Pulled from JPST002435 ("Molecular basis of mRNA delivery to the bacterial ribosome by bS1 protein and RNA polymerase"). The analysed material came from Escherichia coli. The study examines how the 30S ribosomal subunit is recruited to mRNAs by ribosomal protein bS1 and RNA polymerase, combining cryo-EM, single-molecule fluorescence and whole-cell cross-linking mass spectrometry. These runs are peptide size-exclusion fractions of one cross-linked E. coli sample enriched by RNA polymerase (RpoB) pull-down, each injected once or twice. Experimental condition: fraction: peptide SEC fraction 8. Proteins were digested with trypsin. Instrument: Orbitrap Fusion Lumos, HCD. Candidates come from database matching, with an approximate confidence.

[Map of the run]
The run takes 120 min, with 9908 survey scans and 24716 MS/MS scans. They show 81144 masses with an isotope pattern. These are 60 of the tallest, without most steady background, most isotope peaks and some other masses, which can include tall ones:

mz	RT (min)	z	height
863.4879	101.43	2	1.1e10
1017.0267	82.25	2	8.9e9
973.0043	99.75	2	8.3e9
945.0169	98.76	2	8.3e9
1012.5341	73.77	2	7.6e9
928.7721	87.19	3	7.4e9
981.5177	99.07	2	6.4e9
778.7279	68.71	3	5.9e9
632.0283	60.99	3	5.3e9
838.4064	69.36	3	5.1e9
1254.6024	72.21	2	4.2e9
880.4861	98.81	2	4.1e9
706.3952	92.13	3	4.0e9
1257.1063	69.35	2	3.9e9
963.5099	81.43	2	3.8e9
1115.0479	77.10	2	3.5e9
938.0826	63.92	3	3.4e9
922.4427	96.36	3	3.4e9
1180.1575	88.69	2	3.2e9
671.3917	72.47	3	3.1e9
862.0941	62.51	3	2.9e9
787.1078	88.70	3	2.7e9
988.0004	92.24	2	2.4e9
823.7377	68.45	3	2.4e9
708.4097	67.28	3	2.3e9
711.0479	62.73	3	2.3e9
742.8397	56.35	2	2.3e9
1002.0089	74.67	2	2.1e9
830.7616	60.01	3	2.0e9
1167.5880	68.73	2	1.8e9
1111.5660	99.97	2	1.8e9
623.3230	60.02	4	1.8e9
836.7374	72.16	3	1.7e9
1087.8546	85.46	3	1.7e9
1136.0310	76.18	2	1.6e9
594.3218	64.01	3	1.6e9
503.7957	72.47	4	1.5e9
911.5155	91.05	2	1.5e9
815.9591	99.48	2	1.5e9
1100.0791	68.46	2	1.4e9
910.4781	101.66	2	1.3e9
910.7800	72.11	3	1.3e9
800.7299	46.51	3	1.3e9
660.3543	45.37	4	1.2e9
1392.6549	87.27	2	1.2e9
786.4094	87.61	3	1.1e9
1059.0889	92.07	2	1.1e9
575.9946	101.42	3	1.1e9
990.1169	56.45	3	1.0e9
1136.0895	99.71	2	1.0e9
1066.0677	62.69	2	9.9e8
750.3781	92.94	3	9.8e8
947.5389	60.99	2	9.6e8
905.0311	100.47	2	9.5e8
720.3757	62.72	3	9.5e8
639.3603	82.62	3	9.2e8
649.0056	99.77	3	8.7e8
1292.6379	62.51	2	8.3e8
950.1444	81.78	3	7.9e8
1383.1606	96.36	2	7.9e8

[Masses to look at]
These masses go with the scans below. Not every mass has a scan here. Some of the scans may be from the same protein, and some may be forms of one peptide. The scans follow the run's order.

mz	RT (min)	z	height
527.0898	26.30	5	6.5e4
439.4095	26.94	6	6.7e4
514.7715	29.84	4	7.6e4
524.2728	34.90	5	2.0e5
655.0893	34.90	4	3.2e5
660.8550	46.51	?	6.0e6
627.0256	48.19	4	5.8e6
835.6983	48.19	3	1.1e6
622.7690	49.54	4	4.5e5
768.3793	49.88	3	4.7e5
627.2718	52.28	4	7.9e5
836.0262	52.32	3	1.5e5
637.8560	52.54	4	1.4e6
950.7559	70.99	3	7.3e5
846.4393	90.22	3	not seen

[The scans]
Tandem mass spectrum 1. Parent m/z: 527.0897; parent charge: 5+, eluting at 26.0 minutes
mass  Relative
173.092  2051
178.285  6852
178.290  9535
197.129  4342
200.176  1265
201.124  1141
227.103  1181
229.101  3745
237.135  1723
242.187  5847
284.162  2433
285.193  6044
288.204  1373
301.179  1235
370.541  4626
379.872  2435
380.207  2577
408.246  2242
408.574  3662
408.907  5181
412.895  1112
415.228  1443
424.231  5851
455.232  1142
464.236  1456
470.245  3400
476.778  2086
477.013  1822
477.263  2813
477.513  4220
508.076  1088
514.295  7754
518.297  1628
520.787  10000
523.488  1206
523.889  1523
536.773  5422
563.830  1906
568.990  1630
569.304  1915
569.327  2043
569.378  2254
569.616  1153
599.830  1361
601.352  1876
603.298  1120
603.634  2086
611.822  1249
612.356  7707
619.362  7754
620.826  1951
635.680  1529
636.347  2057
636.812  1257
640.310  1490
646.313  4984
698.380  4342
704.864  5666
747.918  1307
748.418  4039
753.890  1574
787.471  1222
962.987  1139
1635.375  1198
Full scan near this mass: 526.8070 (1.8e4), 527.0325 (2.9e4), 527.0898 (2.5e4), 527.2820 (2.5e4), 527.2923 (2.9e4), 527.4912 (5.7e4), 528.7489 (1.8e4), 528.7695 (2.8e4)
Ions assigned:
y9^2	514.295
y10^2	563.830
y11^2	612.356
y11^3	408.574
y13^2	698.380
y14^2	747.918
y16^3	568.990
b2	237.135
b8^2	464.236
b10^2	569.304
b10^3	379.872
b11^3	412.895
b13^2	704.864
b13^3	470.245
b8-18^2	455.232
precursor-18^5	523.488
b10^3 13C	380.207
y11^3 13C	408.907
y16^3 13C	569.327
Shortlist:
- VHMAHITHPLVGDPVYGGRPRPPK (highly likely, 90%)
Source protein: Ribosomal large subunit pseudouridine synthase D (rluD, P33643)

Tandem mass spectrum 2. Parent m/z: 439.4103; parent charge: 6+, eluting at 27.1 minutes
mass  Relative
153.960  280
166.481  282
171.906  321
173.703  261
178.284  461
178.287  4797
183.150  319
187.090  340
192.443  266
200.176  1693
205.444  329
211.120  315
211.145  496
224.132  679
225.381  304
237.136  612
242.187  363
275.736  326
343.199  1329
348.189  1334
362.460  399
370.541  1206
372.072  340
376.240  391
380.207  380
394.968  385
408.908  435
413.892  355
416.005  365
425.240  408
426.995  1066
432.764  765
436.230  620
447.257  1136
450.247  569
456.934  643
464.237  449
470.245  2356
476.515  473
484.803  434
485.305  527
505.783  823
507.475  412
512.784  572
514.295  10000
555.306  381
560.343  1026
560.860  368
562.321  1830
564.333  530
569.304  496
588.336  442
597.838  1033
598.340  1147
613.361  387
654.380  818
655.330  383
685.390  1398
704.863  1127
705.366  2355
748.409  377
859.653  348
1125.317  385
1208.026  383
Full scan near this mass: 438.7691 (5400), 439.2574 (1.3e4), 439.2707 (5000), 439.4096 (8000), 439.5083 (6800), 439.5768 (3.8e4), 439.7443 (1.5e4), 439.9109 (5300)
The same neutral mass as scan 1, at another charge. Shared peaks include scan 1's b2, b8^2, b10^2, b13^2, b13^3 and y9^2.
Ions assigned:
y8^2	432.764
y9^2	514.295
y9^3	343.199
b2	237.136
b8^2	464.237
b10^2	569.304
b13^2	704.863
b13^3	470.245
y9-17^2	505.783
Shortlist:
- VHMAHITHPLVGDPVYGGRPRPPK (highly likely, 90%)
Source protein: Ribosomal large subunit pseudouridine synthase D (rluD, P33643)

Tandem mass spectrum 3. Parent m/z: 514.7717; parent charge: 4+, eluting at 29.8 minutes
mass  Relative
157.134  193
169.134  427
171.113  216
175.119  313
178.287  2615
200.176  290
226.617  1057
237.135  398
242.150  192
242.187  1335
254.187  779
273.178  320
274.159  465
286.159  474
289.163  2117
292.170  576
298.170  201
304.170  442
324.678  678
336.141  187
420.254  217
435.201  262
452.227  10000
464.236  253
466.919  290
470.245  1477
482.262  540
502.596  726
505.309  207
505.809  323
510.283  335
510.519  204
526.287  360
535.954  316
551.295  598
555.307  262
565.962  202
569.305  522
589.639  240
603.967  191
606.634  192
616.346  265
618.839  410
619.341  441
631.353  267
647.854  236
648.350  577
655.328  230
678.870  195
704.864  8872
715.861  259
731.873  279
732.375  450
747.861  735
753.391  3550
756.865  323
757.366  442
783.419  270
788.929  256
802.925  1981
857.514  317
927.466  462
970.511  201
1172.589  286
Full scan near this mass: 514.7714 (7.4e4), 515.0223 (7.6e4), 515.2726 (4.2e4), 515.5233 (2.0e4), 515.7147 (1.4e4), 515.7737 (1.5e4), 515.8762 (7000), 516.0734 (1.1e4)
Against scan 1, this peptide measures about 575.35 Da lighter. Recurring here: scan 1's b2, b8^2, b10^2, b13^2 and b13^3. Moved by the same mass, divided by the ion's charge: scan 1's y9^2 to 226.617 (y4^2 here), y11^2 to 324.678 (y6^2 here).
Ions assigned:
y1	175.119
y3	289.163
y4	452.227
y4^2	226.617
y5	551.295
y6	648.350
y6^2	324.678
b2	237.135
b8	927.466
b8^2	464.236
b10^2	569.305
b11^2	618.839
b13^2	704.864
b13^3	470.245
b14^2	753.391
b14^3	502.596
b15^2	802.925
y4-17	435.201
precursor-17^4	510.519
int. PLVGD	482.262
b11^2 13C	619.341
Shortlist:
- VHMAHITHPLVGDPVYGGR (almost certain, 99%)
Source protein: Ribosomal large subunit pseudouridine synthase D (rluD, P33643)

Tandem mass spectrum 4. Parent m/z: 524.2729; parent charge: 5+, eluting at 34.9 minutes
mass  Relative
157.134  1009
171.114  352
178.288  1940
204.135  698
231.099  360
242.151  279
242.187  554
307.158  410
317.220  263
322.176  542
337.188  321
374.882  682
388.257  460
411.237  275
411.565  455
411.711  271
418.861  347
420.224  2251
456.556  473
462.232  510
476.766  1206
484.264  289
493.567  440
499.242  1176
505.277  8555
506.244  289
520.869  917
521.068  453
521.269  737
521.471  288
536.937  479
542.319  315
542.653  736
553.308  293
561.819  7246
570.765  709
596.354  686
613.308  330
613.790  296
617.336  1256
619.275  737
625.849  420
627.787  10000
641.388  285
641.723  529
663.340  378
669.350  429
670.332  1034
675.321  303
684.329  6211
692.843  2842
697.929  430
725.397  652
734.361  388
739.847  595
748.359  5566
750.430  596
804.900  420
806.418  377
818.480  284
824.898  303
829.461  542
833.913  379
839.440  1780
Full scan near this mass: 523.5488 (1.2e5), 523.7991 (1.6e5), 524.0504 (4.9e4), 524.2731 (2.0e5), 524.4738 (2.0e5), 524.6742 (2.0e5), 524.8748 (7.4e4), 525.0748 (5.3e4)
Ions assigned:
y2	204.135
y3	317.220
y4	388.257
y6	596.354
y7	725.397
y8	839.440
y8^2	420.224
y9^2	476.766
y10^2	505.277
y10^3	337.188
y11^2	561.819
y11^3	374.882
y12^2	625.849
b4	484.264
b5	613.308
b5^2	307.158
b8^2	506.244
b9^2	570.765
b10^2	627.787
b10^3	418.861
b11^2	684.329
b11^3	456.556
b12^2	748.359
b12^3	499.242
b13^2	804.900
b13^3	536.937
y8-17^2	411.711
y11-17^2	553.308
y12-17^2	617.336
b10-17^2	619.275
b11-18^2	675.321
b12-17^2	739.847
b14-17^2	824.898
precursor-17^5	520.869
int. LG	171.114
int. LQ	242.151
precursor-17^5 13C	521.068
precursor-17^5 13C2	521.269
precursor-17^5 13C3	521.471
Shortlist:
- VRNNEFNHENLQLGINEAHALGK (almost certain, 99%)
Source protein: tRNA hydroxylation protein P (trhP, P76403)

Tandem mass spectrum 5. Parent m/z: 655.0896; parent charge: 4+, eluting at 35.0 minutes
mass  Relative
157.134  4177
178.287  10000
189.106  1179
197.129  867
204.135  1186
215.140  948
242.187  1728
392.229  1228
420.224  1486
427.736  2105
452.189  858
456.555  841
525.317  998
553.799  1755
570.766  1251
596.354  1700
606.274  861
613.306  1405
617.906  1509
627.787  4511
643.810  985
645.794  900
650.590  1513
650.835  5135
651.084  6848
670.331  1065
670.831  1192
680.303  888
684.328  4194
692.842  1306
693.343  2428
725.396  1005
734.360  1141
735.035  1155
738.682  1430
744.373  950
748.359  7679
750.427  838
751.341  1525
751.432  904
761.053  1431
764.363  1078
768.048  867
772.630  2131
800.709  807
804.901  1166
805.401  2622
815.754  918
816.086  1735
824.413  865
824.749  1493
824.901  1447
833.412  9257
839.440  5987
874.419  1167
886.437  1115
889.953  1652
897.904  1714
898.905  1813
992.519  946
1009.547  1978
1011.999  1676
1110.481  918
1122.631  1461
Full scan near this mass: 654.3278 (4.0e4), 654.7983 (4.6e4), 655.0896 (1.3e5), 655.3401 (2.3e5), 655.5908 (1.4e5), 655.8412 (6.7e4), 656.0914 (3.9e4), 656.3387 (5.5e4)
Same neutral mass as scan 4, in a different charge state and at about the same time. The peaks in common include that scan's b11^3, b12^2, b13^2, y2, y6, y7, y8 and y8^2.
Ions assigned:
y2	204.135
y5	525.317
y6	596.354
y7	725.396
y8	839.440
y8^2	420.224
y10	1009.547
y11	1122.631
b5	613.306
b7	874.419
b9^2	570.766
b10^2	627.787
b11^2	684.328
b11^3	456.555
b12^2	748.359
b13^2	804.901
b14^2	833.412
b15^2	889.953
b21^3	805.401
b22^3	824.413
y10-17	992.519
b14-17^2	824.901
precursor-18^4	650.590
precursor-17^4	650.835
int. NEAH	452.189
precursor-17^4 13C	651.084
b22^3 13C	824.749
Shortlist:
- VRNNEFNHENLQLGINEAHALGK (almost certain, 99%)
Source protein: tRNA hydroxylation protein P (trhP, P76403)

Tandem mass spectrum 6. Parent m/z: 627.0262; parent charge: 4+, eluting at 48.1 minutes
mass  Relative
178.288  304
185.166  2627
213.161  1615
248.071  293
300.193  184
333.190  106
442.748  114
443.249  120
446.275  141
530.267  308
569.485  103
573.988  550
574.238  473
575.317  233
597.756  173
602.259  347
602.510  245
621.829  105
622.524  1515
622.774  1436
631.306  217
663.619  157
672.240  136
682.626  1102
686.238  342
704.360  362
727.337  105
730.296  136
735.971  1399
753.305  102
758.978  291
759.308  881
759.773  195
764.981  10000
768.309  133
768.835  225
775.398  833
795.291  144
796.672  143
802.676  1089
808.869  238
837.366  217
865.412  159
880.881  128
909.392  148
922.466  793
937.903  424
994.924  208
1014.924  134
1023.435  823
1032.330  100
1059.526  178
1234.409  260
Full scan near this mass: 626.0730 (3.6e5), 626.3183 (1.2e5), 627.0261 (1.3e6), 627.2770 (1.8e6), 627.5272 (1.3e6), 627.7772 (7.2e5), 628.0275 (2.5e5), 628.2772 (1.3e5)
Ions assigned:
y3	333.190
y4	446.275
y5	575.317
y6	704.360
y7	775.398
y8	922.466
y9	1059.526
y9^2	530.267
y11^2	631.306
y13^2	768.835
y14^2	837.366
y15^2	880.881
y16^2	909.392
y17^2	937.903
y18^2	994.924
y18^3	663.619
y19^2	1023.435
y19^3	682.626
y20^3	735.971
y21^3	764.981
y21^4	573.988
y22^3	802.676
y22^4	602.259
b2	213.161
b3	300.193
y19-17^2	1014.924
a2	185.166
precursor-18^4	622.524
precursor-17^4	622.774
int. SC(cam)	248.071
y21^4 13C	574.238
y22^4 13C	602.510
Shortlist:
- VLSC(cam)GNGGSHC(cam)DAMHFAEELTGR (almost certain, 99%)
Source protein: Phosphoheptose isomerase (gmhA, P63225)

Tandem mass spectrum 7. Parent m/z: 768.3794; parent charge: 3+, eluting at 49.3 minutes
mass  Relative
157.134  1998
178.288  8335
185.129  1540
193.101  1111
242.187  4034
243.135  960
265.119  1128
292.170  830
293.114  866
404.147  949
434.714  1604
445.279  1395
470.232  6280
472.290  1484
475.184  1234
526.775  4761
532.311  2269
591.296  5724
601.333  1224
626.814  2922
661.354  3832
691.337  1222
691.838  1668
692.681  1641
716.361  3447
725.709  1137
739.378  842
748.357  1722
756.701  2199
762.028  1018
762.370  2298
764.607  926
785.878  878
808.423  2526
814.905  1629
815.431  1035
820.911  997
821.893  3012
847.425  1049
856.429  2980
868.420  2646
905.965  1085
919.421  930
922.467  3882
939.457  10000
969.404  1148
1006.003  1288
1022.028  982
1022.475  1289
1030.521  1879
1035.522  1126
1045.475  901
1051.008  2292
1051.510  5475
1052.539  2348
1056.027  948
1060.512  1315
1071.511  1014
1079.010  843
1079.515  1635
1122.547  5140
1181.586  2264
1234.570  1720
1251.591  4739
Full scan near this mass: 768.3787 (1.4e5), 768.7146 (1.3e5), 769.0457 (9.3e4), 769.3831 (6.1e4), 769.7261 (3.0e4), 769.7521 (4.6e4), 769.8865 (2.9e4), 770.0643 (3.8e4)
Ions assigned:
y4	472.290
y5	601.333
y6	716.361
y7	815.431
y10	1030.521
y16^2	820.911
y17^2	856.429
y18^2	905.965
y20^2	1006.003
b2	293.114
y17-18^2	847.425
b3-18	404.147
b4-18	475.184
a2	265.119
precursor-18^3	762.370
Shortlist:
- EYEAVAIGHMTAGGTVDEPISR (highly likely, 90%)
Source protein: Ribosomal large subunit pseudouridine synthase D (rluD, P33643)

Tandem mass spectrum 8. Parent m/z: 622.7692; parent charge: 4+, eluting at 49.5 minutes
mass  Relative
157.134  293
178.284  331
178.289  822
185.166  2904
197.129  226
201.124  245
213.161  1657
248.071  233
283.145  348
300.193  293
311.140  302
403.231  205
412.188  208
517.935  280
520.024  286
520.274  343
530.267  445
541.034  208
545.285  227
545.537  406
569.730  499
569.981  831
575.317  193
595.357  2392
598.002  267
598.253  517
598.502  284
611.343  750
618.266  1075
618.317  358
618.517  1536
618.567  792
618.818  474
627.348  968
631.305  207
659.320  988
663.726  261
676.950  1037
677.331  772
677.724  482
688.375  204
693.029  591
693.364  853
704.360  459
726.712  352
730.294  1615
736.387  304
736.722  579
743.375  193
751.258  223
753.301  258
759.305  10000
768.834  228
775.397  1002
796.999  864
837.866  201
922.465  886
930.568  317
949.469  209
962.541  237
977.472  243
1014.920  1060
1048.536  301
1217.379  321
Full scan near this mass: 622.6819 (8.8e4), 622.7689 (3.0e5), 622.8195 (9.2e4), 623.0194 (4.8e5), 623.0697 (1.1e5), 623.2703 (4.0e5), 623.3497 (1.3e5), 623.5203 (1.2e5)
Compared with scan 6, the neutral mass is about 17.03 Da lighter. Recurring here: scan 6's b3, y5, y6, y7, y8, y9^2, y11^2 and y13^2. Moved by the same mass, divided by the ion's charge: scan 6's y19^2 to 1014.920, y19^3 to 676.950, y20^3 to 730.294, y21^3 to 759.305, y21^4 to 569.730.
Ions assigned:
y5	575.317
y6	704.360
y7	775.397
y8	922.465
y9^2	530.267
y11^2	631.305
y13^2	768.834
y19^2	1014.920
y19^3	676.950
y20^3	730.294
y21^3	759.305
y21^4	569.730
y22^3	796.999
y22^4	598.002
b2	213.161
b3	300.193
a2	185.166
precursor-18^4	618.266
precursor-17^4	618.517
int. LS	201.124
int. SC(cam)	248.071
y21^4 13C	569.981
y22^4 13C	598.253
y22^4 13C2	598.502
Shortlist:
- VLSC(cam)GN(-nh3)GGSHC(cam)DAMHFAEELTGR (more likely than not, 65%)
Source protein: Phosphoheptose isomerase (gmhA, P63225), if the peptide is right

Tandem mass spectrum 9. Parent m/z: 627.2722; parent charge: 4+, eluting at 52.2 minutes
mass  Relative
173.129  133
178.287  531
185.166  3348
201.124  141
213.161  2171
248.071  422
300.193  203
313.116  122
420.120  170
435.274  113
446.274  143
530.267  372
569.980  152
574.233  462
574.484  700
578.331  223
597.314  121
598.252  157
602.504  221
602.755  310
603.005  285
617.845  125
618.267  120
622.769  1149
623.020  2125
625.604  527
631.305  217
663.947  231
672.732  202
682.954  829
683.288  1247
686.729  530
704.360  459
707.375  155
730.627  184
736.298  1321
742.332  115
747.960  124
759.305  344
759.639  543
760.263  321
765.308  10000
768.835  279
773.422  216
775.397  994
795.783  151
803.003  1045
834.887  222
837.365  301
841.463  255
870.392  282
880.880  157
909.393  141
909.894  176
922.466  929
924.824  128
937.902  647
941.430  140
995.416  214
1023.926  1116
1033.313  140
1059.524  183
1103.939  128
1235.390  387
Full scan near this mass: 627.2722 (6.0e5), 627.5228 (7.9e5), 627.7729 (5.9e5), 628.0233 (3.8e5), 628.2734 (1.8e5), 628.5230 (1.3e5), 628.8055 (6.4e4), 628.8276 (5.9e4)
Compared with scan 6, the neutral mass is about 0.98 Da heavier. The peaks in common include that scan's y9, y9^2, y11^2, y13^2, y14^2, y15^2, y16^2 and y17^2. Moved by the same mass, divided by the ion's charge: scan 6's y18^2 to 995.416, y18^3 to 663.947, y19^2 to 1023.926, y19^3 to 682.954, y20^3 to 736.298.
Ions assigned:
y4	446.274
y6	704.360
y7	775.397
y8	922.466
y9	1059.524
y9^2	530.267
y11^2	631.305
y13^2	768.835
y14^2	837.365
y15^2	880.880
y16^2	909.393
y17^2	937.902
y17^3	625.604
y18^2	995.416
y18^3	663.947
y19^2	1023.926
y19^3	682.954
y20^2	1103.939
y20^3	736.298
y21^3	765.308
y21^4	574.233
y22^3	803.003
y22^4	602.504
b2	213.161
b3	300.193
a2	185.166
precursor-18^4	622.769
precursor-17^4	623.020
int. LS-28	173.129
int. LS	201.124
int. SC(cam)	248.071
int. SC(cam)GN(deam)	420.120
y21^4 13C	574.484
y22^4 13C	602.755
y22^4 13C2	603.005
y19^3 13C	683.288
y16^2 13C	909.894
Shortlist:
- VLSC(cam)GN(deam)GGSHC(cam)DAMHFAEELTGR (almost certain, 98%)
Source protein: Phosphoheptose isomerase (gmhA, P63225)

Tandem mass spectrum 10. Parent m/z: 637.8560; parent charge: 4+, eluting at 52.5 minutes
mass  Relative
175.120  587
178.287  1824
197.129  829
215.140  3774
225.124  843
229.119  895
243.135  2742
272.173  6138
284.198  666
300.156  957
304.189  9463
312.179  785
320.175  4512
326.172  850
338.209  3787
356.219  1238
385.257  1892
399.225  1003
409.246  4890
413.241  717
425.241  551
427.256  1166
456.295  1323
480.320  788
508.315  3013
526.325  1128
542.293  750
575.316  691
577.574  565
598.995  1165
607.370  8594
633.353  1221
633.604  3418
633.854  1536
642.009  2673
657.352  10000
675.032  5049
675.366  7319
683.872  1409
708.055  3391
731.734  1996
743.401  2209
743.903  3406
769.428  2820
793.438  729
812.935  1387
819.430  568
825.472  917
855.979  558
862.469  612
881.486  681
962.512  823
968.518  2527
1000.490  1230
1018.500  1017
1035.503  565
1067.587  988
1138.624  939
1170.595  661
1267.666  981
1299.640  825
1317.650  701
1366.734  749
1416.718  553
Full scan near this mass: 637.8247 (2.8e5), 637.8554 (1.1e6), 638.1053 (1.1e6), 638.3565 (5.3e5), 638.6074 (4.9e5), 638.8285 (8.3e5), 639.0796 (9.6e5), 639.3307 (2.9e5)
Ions assigned: -
Shortlist: unassigned

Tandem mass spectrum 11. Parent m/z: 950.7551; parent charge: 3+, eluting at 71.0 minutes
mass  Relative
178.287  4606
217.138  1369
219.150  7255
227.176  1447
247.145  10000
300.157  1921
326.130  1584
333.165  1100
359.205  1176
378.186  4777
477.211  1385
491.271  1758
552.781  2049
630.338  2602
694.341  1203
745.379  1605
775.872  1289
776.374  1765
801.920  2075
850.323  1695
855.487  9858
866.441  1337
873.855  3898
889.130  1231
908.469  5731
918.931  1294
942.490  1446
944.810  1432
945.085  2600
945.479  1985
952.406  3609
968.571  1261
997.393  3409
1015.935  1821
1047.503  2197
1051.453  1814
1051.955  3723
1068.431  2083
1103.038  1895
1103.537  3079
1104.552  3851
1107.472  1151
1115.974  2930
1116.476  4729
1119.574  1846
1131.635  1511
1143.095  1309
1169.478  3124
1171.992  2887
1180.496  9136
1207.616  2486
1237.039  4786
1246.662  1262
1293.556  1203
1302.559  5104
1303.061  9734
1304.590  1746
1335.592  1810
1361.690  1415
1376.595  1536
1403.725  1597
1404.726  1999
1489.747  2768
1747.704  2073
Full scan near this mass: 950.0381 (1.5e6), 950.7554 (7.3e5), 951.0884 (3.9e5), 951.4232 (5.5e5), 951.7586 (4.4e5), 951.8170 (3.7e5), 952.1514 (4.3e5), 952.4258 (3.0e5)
Ions assigned:
y4	477.211
y7	850.323
y8	997.393
y9	1068.431
y10	1169.478
y15^2	873.855
y17^2	1015.935
y18^2	1051.453
y19^2	1115.974
y20^2	1180.496
y21^2	1237.039
y22^2	1302.559
b2	247.145
b3	378.186
b4	491.271
b9	1104.552
b9^2	552.781
b12^2	694.341
b13^2	775.872
y19-17^2	1107.472
y20-17^2	1171.992
y22-18^2	1293.556
a2	219.150
precursor-17^3	945.085
b13^2 13C	776.374
y18^2 13C	1051.955
y19^2 13C	1116.476
y22^2 13C	1303.061
Shortlist:
- VFMIEEAQRPGEYMTAFEDEHGTY (almost certain, 99%)
Source protein: tRNA hydroxylation protein P (trhP, P76403)

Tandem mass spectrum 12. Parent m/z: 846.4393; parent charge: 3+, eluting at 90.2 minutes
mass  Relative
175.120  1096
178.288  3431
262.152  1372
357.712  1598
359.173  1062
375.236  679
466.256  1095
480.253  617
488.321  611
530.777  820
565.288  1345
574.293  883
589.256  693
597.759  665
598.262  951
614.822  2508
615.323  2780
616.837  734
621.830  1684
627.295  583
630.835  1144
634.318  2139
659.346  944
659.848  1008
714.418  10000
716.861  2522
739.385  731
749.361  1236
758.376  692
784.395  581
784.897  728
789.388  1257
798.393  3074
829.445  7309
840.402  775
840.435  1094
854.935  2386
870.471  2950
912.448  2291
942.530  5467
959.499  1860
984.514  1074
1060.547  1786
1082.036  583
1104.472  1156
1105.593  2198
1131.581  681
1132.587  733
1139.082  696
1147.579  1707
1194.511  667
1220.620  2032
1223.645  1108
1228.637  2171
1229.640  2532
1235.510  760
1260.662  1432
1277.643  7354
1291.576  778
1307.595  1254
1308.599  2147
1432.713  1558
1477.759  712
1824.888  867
Ions assigned:
y1	175.120
y2	262.152
y3	375.236
y4	488.321
y6	714.418
y6^2	357.712
y7	829.445
y8	942.530
y9	1105.593
y10	1220.620
y11	1277.643
y13	1477.759
y13^2	739.385
b6	749.361
b8	959.499
b8^2	480.253
b9	1060.547
b9^2	530.777
b10	1147.579
b10^2	574.293
b11	1260.662
b11^2	630.835
b12^2	659.346
b13	1432.713
b13^2	716.861
b14^2	798.393
b15^2	854.935
b16^2	912.448
b19^2	1082.036
b10-18^2	565.288
b11-18^2	621.830
b14-18^2	789.388
precursor-18^3	840.435
b12^2 13C	659.848
Shortlist:
- YDSLRNPLTSLGDYLDPELISR (almost certain, 99%)
Source protein: Transposase InsG for insertion sequence element IS4 (insG, P03835)

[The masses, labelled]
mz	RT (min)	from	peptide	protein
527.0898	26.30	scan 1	VHMAHITHPLVGDPVYGGRPRPPK	rluD
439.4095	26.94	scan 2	VHMAHITHPLVGDPVYGGRPRPPK	rluD
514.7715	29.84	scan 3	VHMAHITHPLVGDPVYGGR	rluD
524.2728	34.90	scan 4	VRNNEFNHENLQLGINEAHALGK	trhP
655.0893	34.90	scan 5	VRNNEFNHENLQLGINEAHALGK	trhP
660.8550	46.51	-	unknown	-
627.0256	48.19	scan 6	VLSC(cam)GNGGSHC(cam)DAMHFAEELTGR	gmhA
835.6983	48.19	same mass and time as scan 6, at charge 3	VLSC(cam)GNGGSHC(cam)DAMHFAEELTGR	gmhA
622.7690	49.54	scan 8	VLSC(cam)GN(-nh3)GGSHC(cam)DAMHFAEELTGR (uncertain)	gmhA, if the peptide is right
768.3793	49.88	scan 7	EYEAVAIGHMTAGGTVDEPISR	rluD
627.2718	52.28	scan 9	VLSC(cam)GN(deam)GGSHC(cam)DAMHFAEELTGR	gmhA
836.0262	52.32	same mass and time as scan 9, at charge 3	VLSC(cam)GN(deam)GGSHC(cam)DAMHFAEELTGR	gmhA
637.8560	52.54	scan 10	unknown	-
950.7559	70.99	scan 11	VFMIEEAQRPGEYMTAFEDEHGTY	trhP
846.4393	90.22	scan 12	YDSLRNPLTSLGDYLDPELISR	insG

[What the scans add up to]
- Scans 1, 2, 3 and 7: 3 peptides of Ribosomal large subunit pseudouridine synthase D (rluD, P33643). These scans cover residues 170-191 and 238-261 of its 326 residues.
- Scans 4, 5 and 11: 2 peptides of tRNA hydroxylation protein P (trhP, P76403). These scans cover residues 38-60 and 239-262 of its 453 residues.